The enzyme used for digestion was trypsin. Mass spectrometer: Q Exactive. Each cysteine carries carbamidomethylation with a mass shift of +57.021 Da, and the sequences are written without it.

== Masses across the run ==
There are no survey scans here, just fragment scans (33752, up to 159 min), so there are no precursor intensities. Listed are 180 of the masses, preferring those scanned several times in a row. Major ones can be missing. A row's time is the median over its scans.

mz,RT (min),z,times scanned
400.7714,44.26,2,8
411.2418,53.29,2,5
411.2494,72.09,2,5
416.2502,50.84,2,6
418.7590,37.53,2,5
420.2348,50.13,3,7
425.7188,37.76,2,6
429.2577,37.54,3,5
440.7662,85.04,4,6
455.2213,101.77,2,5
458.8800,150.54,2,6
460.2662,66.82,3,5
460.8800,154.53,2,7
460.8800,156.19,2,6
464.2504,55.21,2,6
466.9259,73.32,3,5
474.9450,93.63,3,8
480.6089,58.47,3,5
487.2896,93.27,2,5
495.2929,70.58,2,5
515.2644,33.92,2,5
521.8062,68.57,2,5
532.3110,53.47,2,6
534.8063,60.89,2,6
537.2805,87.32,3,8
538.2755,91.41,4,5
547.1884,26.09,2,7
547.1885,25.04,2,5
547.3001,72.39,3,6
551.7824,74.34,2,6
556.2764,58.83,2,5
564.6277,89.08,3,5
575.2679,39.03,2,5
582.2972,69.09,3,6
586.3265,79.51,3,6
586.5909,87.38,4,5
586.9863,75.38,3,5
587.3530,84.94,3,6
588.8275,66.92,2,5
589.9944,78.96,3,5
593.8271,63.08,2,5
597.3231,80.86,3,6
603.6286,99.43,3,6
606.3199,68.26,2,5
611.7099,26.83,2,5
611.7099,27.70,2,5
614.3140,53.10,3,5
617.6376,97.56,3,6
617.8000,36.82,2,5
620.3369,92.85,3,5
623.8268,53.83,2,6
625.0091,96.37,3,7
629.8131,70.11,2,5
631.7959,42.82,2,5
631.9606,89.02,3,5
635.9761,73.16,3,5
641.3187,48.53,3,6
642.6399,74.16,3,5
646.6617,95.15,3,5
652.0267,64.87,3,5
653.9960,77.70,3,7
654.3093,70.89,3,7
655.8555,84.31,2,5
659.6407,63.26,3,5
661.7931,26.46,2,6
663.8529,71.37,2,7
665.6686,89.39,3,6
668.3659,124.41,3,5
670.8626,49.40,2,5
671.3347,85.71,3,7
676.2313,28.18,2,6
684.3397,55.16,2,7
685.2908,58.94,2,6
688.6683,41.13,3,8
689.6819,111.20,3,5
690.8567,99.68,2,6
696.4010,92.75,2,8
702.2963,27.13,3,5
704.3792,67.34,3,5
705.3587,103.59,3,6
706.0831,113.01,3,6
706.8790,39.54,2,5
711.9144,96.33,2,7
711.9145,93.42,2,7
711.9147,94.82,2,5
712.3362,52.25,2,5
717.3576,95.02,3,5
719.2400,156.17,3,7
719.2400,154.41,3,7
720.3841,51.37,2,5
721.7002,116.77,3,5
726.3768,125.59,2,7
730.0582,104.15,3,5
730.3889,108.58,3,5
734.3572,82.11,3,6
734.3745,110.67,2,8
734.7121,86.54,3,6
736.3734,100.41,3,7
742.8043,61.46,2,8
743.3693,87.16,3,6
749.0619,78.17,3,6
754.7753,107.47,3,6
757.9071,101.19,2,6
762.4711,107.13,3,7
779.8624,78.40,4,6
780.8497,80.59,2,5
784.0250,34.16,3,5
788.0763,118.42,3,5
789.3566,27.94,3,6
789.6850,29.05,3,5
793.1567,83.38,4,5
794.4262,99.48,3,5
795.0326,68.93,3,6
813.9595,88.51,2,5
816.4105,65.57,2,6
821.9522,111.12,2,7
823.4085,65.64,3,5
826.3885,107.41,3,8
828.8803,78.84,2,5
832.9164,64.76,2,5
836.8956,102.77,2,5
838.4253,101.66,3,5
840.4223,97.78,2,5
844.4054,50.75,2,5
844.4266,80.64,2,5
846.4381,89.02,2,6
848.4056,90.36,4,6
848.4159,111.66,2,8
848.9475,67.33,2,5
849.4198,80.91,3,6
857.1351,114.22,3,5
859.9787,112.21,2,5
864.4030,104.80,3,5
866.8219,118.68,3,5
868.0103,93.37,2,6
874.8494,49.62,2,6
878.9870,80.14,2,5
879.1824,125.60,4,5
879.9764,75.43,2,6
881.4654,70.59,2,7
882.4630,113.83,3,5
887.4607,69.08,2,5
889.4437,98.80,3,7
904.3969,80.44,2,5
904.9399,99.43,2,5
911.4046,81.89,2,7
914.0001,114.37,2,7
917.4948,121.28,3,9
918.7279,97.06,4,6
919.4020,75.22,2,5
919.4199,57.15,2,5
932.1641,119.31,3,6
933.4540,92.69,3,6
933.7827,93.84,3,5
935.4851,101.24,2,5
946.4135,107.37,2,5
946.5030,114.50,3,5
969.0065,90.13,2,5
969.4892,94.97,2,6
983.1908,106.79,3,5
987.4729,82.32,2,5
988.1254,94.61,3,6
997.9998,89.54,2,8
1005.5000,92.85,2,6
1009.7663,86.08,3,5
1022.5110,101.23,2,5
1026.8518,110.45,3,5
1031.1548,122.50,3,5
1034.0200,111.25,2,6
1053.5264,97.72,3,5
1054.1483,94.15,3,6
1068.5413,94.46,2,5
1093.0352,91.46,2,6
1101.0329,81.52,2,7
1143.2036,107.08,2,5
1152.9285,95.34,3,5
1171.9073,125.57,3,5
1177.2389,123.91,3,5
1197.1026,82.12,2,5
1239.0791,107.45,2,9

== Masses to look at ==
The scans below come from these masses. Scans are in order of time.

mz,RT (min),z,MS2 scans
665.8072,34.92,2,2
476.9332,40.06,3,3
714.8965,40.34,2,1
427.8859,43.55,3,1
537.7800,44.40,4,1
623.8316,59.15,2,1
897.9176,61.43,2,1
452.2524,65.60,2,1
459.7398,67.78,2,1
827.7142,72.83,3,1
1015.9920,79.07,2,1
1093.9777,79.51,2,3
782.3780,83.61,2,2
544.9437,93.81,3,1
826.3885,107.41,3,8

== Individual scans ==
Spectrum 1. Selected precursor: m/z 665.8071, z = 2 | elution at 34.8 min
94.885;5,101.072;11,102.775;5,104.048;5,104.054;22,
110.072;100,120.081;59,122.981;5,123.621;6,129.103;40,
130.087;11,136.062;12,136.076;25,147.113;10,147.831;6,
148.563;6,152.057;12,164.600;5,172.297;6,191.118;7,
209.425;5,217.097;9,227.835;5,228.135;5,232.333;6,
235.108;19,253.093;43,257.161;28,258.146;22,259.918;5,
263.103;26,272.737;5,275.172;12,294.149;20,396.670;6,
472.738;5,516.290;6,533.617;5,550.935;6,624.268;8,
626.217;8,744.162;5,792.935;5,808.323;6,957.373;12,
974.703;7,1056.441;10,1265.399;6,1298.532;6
Identified fragments:
ion	m/z
y1 +K	147.113
y2 +Q	275.172
b2 +HD	253.093
b6	626.217
b9 +LSM	957.373
b10 +V	1056.441
y1-H2O	129.103
y1-NH3	130.087
y2-H2O	257.161
y2-NH3	258.146
b8-H2O	808.323
imm(Q)	101.072
imm(M)	104.054
imm(H)	110.072
Rank 1: HDGSDNLSMVQK [0.90]

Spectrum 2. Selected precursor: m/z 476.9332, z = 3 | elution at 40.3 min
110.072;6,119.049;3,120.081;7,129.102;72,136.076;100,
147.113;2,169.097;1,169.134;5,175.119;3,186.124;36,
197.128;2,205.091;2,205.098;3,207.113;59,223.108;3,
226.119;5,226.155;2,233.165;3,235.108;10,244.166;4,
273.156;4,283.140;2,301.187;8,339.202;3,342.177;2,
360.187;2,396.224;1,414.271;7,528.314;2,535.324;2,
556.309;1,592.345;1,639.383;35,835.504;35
Identified fragments:
ion	m/z
y1 +K	147.113
y2 +P	244.166
y3 +G	301.187
y4 +L	414.271
y6 +PQ	639.383
y8 +PV	835.504
b2 +AY	235.108
y1-H2O	129.102
y2-H2O	226.155
a2	207.113
int(PV-CO)	169.134
int(GK)	186.124
int(PV)	197.128
int(PQ)	226.119
int(SGK)	273.156
int(PQL)	339.202
int(SSGK)	360.187
int(PQLG)	396.224
int(PVPQL)	535.324
int(PVPQLG)	592.345
imm(Y)	136.076
Rank 1: AYSSGKPVPQLGPK [0.99]

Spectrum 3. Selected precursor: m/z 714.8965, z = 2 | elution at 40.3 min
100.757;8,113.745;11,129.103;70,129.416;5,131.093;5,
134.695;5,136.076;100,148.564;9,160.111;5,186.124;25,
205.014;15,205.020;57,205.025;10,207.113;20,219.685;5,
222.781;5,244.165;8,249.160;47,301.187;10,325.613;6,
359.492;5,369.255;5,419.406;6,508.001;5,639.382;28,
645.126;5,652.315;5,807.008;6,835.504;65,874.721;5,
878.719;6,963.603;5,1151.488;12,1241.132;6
Same neutral mass as scan 2, in a different charge state and at about the same time. Shared peaks include scan 2's y2, y3, y6 and y8.
Identified fragments:
ion	m/z
y2 +PK	244.165
y3 +G	301.187
y6 +PQL	639.382
y8 +PV	835.504
y9 +K	963.603
y1-H2O	129.103
a2	207.113
int(GK)	186.124
imm(Y)	136.076
Rank 1: AYSSGKPVPQLGPK [0.90]

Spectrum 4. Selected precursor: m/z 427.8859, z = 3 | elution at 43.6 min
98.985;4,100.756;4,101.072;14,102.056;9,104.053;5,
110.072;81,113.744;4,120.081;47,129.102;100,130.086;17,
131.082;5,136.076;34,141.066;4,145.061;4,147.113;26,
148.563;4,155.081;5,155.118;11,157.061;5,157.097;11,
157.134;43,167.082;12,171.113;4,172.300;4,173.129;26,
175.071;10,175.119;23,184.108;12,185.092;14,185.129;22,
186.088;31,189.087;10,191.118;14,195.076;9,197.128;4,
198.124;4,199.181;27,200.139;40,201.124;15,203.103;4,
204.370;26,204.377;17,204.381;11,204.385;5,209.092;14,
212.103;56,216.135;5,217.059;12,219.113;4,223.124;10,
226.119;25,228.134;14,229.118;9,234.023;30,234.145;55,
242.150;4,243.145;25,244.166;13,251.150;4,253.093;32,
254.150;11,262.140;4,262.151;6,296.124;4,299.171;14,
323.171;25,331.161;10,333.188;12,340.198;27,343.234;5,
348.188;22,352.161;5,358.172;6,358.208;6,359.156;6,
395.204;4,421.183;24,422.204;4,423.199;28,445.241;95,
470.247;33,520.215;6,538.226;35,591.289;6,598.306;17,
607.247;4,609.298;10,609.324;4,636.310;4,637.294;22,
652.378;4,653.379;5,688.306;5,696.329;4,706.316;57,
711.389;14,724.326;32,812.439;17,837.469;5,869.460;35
Identified fragments:
ion	m/z
y2 +KS	234.145
y3 +N	348.188
y4 +P	445.241
y4^2	223.124
b4	423.199
b4^2	212.103
b5 +D	538.226
b6 +V	637.294
b7 +S	724.326
y2-H2O	216.135
y3-NH3	331.161
b5-H2O	520.215
b7-H2O	706.316
a2	145.061
a4	395.204
a6	609.298
a7	696.329
int(PNK)	340.198
int(HDV)	352.161
imm(H)	110.072
Rank 1: DGIHDVSIPNKS [0.98]
Apparently also in the isolation window: IANLGTLQHASR, charge 3, m/z 427.57; its peaks: y1 175.119, b2 185.129, y2 262.151, b3 299.171, y3 333.188, y4 470.247, y5 598.306, y6 711.389, y7 812.439, y8 869.460

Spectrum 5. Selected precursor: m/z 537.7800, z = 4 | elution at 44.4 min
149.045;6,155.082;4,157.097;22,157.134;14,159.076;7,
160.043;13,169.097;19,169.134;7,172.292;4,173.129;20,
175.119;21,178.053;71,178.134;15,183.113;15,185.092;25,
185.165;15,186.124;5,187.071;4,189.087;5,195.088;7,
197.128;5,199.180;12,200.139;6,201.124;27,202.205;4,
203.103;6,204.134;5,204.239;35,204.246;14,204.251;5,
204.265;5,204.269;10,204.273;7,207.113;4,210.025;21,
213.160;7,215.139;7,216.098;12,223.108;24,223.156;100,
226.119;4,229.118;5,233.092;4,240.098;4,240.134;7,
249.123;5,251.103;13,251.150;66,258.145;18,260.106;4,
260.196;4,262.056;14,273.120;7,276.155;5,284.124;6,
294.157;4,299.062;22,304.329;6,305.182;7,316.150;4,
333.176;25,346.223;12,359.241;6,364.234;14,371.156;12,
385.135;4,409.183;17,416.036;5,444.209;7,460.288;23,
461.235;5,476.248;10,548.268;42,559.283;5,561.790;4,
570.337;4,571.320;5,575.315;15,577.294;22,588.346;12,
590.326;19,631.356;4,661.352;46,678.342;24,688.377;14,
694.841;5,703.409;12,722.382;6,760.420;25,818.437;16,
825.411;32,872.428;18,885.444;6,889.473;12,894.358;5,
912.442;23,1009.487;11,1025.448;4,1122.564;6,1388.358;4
Identified fragments:
ion	m/z
y2 +EK	276.155
y3 +G	333.176
y4 +Q	461.235
y5 +S	548.268
y6 +I	661.352
y7 +V	760.420
b2 +HI	251.150
b3 +I	364.234
b9	1122.564
b9^2	561.790
b11^2 +HE	694.841
y2-H2O	258.145
y3-NH3	316.150
y4-NH3	444.209
y8-NH3	872.428
y9-NH3	1009.487
b3-H2O	346.223
a2	223.156
int(SQG)	273.120
Rank 1: HIIVCVREDHEVISQGEK [0.99]

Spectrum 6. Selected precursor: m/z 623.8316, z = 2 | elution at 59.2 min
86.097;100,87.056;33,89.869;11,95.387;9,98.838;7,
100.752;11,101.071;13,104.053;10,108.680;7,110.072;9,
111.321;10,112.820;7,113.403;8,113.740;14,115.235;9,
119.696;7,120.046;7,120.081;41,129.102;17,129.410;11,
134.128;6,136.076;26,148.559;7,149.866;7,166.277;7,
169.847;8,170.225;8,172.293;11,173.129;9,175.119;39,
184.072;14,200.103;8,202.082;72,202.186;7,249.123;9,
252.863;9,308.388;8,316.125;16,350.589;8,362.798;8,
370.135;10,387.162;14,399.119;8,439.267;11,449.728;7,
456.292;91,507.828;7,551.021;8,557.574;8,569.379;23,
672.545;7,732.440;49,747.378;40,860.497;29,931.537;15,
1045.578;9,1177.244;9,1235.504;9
Identified fragments:
ion	m/z
y1 +R	175.119
y4 +PAL	456.292
y5 +L	569.379
y6 +Y	732.440
y7 +Q	860.497
y8 +A	931.537
y9 +N	1045.578
b2 +SN	202.082
b3 +N	316.125
b4 +A	387.162
y4-NH3	439.267
b2-H2O	184.072
b4-NH3	370.135
int(AQ)	200.103
imm(L/I)	86.097
imm(N)	87.056
imm(Q)	101.071
imm(Y)	136.076
Rank 1: SNNAQYLPALR [0.99]

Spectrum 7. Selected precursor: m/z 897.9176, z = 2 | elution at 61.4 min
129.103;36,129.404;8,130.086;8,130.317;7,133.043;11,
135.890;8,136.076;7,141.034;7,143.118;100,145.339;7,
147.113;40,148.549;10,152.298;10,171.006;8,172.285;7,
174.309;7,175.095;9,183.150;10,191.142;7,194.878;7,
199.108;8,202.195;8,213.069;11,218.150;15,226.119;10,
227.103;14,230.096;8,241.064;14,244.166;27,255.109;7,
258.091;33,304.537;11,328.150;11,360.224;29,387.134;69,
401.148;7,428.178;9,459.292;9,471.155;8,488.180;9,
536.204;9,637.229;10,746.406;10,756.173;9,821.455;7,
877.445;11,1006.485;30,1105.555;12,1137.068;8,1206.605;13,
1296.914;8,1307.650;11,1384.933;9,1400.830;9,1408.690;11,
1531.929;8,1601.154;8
Identified fragments:
ion	m/z
y1 +K	147.113
y2 +A	218.150
y4 +AA	360.224
y5 +V	459.292
y8 +ESA	746.406
y9 +M	877.445
y10 +E	1006.485
y11 +V	1105.555
y12 +T	1206.605
y13 +T	1307.650
y14 +T	1408.690
b2 +CP	258.091
b3 +E	387.134
b4 +T	488.180
y1-H2O	129.103
y1-NH3	130.086
a1	133.043
a2	230.096
int(PE-CO)	199.108
int(PE)	227.103
int(PET)	328.150
Rank 1: CPETTTVEMESAVAAAK [0.99]

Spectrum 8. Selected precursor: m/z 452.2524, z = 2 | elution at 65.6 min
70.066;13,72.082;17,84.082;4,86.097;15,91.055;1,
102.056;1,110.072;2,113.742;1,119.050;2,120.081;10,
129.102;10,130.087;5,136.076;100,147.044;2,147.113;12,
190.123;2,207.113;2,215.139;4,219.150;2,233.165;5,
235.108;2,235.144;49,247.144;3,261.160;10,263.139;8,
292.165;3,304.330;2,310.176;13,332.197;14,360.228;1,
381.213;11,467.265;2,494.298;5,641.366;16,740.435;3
Identified fragments:
ion	m/z
y1 +K	147.113
y2 +Y	310.176
y3 +A	381.213
y4 +L	494.298
y5 +F	641.366
y6 +V	740.435
b2 +YV	263.139
y1-H2O	129.102
y1-NH3	130.087
y2-H2O	292.165
a2	235.144
int(AY-CO)	207.113
int(VF-CO)	219.150
int(FL-CO)	233.165
int(AY)	235.108
int(VF)	247.144
int(FL)	261.160
int(FLA)	332.197
int(VFL)	360.228
imm(V)	72.082
imm(K-NH3)	84.082
imm(L/I)	86.097
imm(F)	120.081
imm(Y)	136.076
Rank 1: YVFLAYK [0.99]

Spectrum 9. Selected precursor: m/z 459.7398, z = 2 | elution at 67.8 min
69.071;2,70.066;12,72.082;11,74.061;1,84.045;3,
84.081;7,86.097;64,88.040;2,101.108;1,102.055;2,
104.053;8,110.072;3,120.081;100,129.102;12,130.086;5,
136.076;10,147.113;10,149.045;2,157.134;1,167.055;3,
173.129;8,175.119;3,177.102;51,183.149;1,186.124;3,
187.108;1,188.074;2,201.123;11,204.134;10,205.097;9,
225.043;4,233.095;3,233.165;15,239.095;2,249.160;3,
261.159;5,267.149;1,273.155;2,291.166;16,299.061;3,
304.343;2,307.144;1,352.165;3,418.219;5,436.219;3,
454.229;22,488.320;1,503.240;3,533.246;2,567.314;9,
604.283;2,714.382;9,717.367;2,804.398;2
Identified fragments:
ion	m/z
y1 +K	147.113
y2 +G	204.134
y3 +S	291.166
y4 +Y	454.229
y5 +I	567.314
y6 +F	714.382
b2 +GF	205.097
b3 +F	352.165
y1-H2O	129.102
y1-NH3	130.086
y2-H2O	186.124
y2-NH3	187.108
y3-H2O	273.155
y4-H2O	436.219
a2	177.102
int(FI-CO)	233.165
int(FI)	261.159
imm(K-NH3)	84.081
imm(L/I)	86.097
imm(K)	101.108
imm(F)	120.081
imm(Y)	136.076
Rank 1: GFFIYSGK [0.99]

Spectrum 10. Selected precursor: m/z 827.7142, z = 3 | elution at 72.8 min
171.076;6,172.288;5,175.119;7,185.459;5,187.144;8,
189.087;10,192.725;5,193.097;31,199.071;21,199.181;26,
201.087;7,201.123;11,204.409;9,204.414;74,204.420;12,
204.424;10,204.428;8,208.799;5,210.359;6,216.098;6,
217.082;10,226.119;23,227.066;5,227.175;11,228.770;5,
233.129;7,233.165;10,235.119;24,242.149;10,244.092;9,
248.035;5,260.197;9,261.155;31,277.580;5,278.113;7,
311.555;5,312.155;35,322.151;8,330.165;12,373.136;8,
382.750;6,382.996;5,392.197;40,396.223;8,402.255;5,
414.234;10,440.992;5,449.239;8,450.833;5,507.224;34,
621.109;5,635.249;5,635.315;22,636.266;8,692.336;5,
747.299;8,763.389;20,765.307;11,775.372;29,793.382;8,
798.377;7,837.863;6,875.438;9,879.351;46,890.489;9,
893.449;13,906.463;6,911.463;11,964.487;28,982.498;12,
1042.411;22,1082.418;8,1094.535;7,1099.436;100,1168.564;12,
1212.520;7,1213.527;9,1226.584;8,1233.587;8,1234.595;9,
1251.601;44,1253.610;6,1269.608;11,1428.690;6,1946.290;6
Identified fragments:
ion	m/z
y2 +NK	261.155
y3 +M	392.197
y4 +D	507.224
y5 +E	636.266
y6 +E	765.307
y7 +N	879.351
y8 +Y	1042.411
y9 +G	1099.436
y10 +I	1212.520
b2 +ES	217.082
b3 +L	330.165
b7	798.377
b8 +I	911.463
b9 +A	982.498
b11 +EG	1168.564
b12 +T	1269.608
b12^2	635.315
y6-H2O	747.299
y9-NH3	1082.418
b2-H2O	199.071
b3-H2O	312.155
b8-H2O	893.449
b9-H2O	964.487
b12-H2O	1251.601
a2	189.087
int(AE)	201.087
int(SL)	201.123
int(NE-CO)	216.098
int(PH)	235.119
int(NE)	244.092
int(YN)	278.113
int(PHS)	322.151
int(NEE)	373.136
y10 13C	1213.527
Rank 1: ESLFPHSIAEGTIGYNEEDMNK [0.75]; or something unlisted [0.25]

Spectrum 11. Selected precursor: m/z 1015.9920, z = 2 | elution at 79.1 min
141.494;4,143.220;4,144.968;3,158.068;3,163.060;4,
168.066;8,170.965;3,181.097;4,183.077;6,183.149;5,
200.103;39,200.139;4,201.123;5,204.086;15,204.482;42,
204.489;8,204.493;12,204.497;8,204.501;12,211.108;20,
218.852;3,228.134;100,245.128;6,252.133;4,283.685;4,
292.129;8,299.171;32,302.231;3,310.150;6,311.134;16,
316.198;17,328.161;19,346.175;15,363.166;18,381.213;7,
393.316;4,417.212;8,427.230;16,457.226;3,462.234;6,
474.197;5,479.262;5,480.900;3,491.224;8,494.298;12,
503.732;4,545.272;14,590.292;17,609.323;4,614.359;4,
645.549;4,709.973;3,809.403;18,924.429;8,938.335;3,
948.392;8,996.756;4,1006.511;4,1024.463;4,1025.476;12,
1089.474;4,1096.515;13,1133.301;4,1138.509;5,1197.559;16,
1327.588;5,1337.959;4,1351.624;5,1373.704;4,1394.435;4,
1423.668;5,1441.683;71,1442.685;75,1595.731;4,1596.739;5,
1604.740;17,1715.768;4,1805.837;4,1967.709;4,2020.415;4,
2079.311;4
Identified fragments:
ion	m/z
y3 +SFK	381.213
y4 +L	494.298
y5 +D	609.323
y7 +AE	809.403
y8 +D	924.429
y9 +T	1025.476
y10 +A	1096.515
y11 +T	1197.559
y13 +PF	1441.683
y14 +Y	1604.740
b2 +VQ	228.134
b3 +A	299.171
b4 +Q	427.230
b5 +Y	590.292
y13-H2O	1423.668
y15-NH3	1715.768
b2-NH3	211.108
a2	200.139
int(QA)	200.103
int(LS)	201.123
int(PF)	245.128
int(QY)	292.129
int(QAQ)	328.161
int(PFT)	346.175
int(AQY)	363.166
int(PFTA)	417.212
int(QAQY)	491.224
y13 13C	1442.685
Rank 1: VQAQYPFTATDAEDLSFK [0.99]
Apparently also in the isolation window: LDLWNLNHDTEVPTASTNSESMTSLNR, charge 3, m/z 1015.82; its peaks: b8 1006.511, y10 1138.509, b11 1351.624, y15 1595.731

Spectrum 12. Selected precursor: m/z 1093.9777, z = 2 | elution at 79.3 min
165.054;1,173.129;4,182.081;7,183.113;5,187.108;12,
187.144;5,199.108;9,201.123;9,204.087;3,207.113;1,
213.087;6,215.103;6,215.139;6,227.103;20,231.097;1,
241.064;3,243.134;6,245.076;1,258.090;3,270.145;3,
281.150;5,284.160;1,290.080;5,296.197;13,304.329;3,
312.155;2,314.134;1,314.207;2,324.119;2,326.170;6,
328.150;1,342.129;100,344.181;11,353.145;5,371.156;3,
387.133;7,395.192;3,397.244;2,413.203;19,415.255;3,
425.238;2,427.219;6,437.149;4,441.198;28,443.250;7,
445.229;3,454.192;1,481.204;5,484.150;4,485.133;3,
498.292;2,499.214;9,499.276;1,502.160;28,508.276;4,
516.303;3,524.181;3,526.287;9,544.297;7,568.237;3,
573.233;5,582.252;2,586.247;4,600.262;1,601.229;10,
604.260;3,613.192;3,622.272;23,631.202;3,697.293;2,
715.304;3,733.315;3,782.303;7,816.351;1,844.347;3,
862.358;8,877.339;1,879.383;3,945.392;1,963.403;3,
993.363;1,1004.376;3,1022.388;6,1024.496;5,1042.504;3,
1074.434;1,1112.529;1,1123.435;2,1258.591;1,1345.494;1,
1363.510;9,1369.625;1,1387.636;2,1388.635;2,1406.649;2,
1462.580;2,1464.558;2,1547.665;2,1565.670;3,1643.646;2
Identified fragments:
ion	m/z
y1 +Y	182.081
y2 +V	281.150
y5 +PED	622.272
y6 +C	782.303
y14	1643.646
b2 +VT	201.123
b3 +L	314.207
b4 +E	443.250
b5 +T	544.297
b10	1042.504
b14	1565.670
y5-H2O	604.260
b2-H2O	183.113
b3-H2O	296.197
b4-H2O	425.238
b5-H2O	526.287
b10-H2O	1024.496
b12-H2O	1258.591
b13-H2O	1387.636
b14-H2O	1547.665
a2	173.129
a4	415.255
a5	516.303
int(TPD)	314.134
int(PED-H2O)	324.119
int(TLE-H2O)	326.170
int(ETP)	328.150
int(PED)	342.129
int(TLE)	344.181
int(TPDG)	371.156
int(ECP)	387.133
int(FEC)	437.149
int(PEDV)	441.198
int(TLET)	445.229
int(PDGTQ)	499.214
int(CPED)	502.160
int(SFEC)	524.181
int(PDGTQS)	586.247
b13-H2O 13C	1388.635
Rank 1: VTLETPDGTQSFECPEDVY [0.99]

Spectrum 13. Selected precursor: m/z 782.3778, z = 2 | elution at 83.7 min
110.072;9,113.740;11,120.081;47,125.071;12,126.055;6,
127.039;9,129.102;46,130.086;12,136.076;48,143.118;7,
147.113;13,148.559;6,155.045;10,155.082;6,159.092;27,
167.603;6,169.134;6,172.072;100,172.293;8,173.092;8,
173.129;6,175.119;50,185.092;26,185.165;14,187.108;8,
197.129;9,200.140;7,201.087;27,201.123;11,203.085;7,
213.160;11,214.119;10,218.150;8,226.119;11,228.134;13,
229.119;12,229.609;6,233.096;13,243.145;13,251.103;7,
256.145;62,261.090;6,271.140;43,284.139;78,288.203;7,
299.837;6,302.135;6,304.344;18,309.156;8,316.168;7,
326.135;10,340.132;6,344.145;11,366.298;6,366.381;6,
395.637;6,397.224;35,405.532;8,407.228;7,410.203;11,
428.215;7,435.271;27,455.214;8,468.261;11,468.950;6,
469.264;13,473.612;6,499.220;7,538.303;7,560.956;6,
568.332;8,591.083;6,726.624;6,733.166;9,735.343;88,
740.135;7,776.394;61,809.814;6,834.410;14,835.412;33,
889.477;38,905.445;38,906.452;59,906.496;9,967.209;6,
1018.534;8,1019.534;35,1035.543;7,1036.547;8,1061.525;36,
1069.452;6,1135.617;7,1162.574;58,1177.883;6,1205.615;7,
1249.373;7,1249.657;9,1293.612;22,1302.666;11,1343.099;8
Identified fragments:
ion	m/z
y1 +R	175.119
y2 +L	288.203
y3 +F	435.271
y6 +PED	776.394
y7 +L	889.477
y9 +GD	1061.525
y10 +T	1162.574
y11 +M	1293.612
b2 +GN	172.072
b3 +V	271.140
b2-NH3	155.045
a3	243.145
int(DLPE)	455.214
imm(F)	120.081
Rank 1: GNVMTGDLPEDFLR [0.99]

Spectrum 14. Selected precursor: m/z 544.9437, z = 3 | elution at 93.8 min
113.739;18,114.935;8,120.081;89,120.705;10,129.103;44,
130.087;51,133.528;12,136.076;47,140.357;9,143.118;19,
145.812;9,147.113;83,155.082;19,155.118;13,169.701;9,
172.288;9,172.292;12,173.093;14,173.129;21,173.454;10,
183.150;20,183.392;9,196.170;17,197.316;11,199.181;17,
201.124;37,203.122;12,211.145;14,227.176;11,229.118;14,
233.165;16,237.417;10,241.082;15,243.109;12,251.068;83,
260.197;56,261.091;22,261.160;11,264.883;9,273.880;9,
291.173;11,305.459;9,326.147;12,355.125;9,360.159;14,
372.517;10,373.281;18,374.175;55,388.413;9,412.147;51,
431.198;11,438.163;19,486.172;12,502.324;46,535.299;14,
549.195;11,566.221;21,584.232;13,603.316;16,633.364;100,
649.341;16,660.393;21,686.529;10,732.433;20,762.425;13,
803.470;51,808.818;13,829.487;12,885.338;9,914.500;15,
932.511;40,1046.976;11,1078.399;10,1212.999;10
Identified fragments:
ion	m/z
y1 +K	147.113
y2 +I	260.197
y3 +L	373.281
y4 +E	502.324
y5 +M	633.364
y6 +V	732.433
y7 +A	803.470
y8 +E	932.511
y1-H2O	129.103
y1-NH3	130.087
y8-H2O	914.500
b2-H2O	241.082
b3-H2O	355.125
b4-H2O	412.147
b6-H2O	584.232
int(NGA)	243.109
int(VME)	360.159
int(MEL)	374.175
int(EAVM)	431.198
Rank 1: EENGATVEAVMELIK [0.99]

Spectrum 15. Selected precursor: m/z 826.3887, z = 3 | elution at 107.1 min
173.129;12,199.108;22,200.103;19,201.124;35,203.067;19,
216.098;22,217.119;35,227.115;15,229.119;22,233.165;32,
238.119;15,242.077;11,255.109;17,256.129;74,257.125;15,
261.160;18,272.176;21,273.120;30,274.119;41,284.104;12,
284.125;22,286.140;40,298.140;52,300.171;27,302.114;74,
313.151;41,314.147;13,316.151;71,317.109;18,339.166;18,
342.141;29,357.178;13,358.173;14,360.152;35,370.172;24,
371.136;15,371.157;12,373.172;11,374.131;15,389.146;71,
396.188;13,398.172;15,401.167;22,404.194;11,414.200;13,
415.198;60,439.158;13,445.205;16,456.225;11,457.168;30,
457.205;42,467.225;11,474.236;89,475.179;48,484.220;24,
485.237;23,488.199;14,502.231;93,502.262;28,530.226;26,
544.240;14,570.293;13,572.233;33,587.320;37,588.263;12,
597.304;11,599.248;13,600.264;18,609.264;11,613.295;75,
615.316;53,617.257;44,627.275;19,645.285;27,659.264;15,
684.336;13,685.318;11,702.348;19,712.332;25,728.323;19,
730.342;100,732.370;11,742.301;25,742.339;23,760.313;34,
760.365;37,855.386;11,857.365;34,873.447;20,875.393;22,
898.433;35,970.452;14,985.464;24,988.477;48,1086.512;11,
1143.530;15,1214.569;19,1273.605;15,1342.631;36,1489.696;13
Identified fragments: nothing assigned
Rank 1: none found

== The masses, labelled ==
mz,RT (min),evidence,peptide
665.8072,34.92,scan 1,HDGSDNLSMVQK
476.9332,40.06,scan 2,AYSSGKPVPQLGPK
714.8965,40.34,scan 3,AYSSGKPVPQLGPK
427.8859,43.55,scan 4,DGIHDVSIPNKS
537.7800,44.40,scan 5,HIIVCVREDHEVISQGEK
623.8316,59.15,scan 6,SNNAQYLPALR
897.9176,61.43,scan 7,CPETTTVEMESAVAAAK
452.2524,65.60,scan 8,YVFLAYK
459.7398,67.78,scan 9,GFFIYSGK
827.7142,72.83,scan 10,ESLFPHSIAEGTIGYNEEDMNK (uncertain)
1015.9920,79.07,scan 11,VQAQYPFTATDAEDLSFK
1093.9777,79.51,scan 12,VTLETPDGTQSFECPEDVY
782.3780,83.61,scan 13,GNVMTGDLPEDFLR
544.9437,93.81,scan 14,EENGATVEAVMELIK
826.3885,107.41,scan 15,no label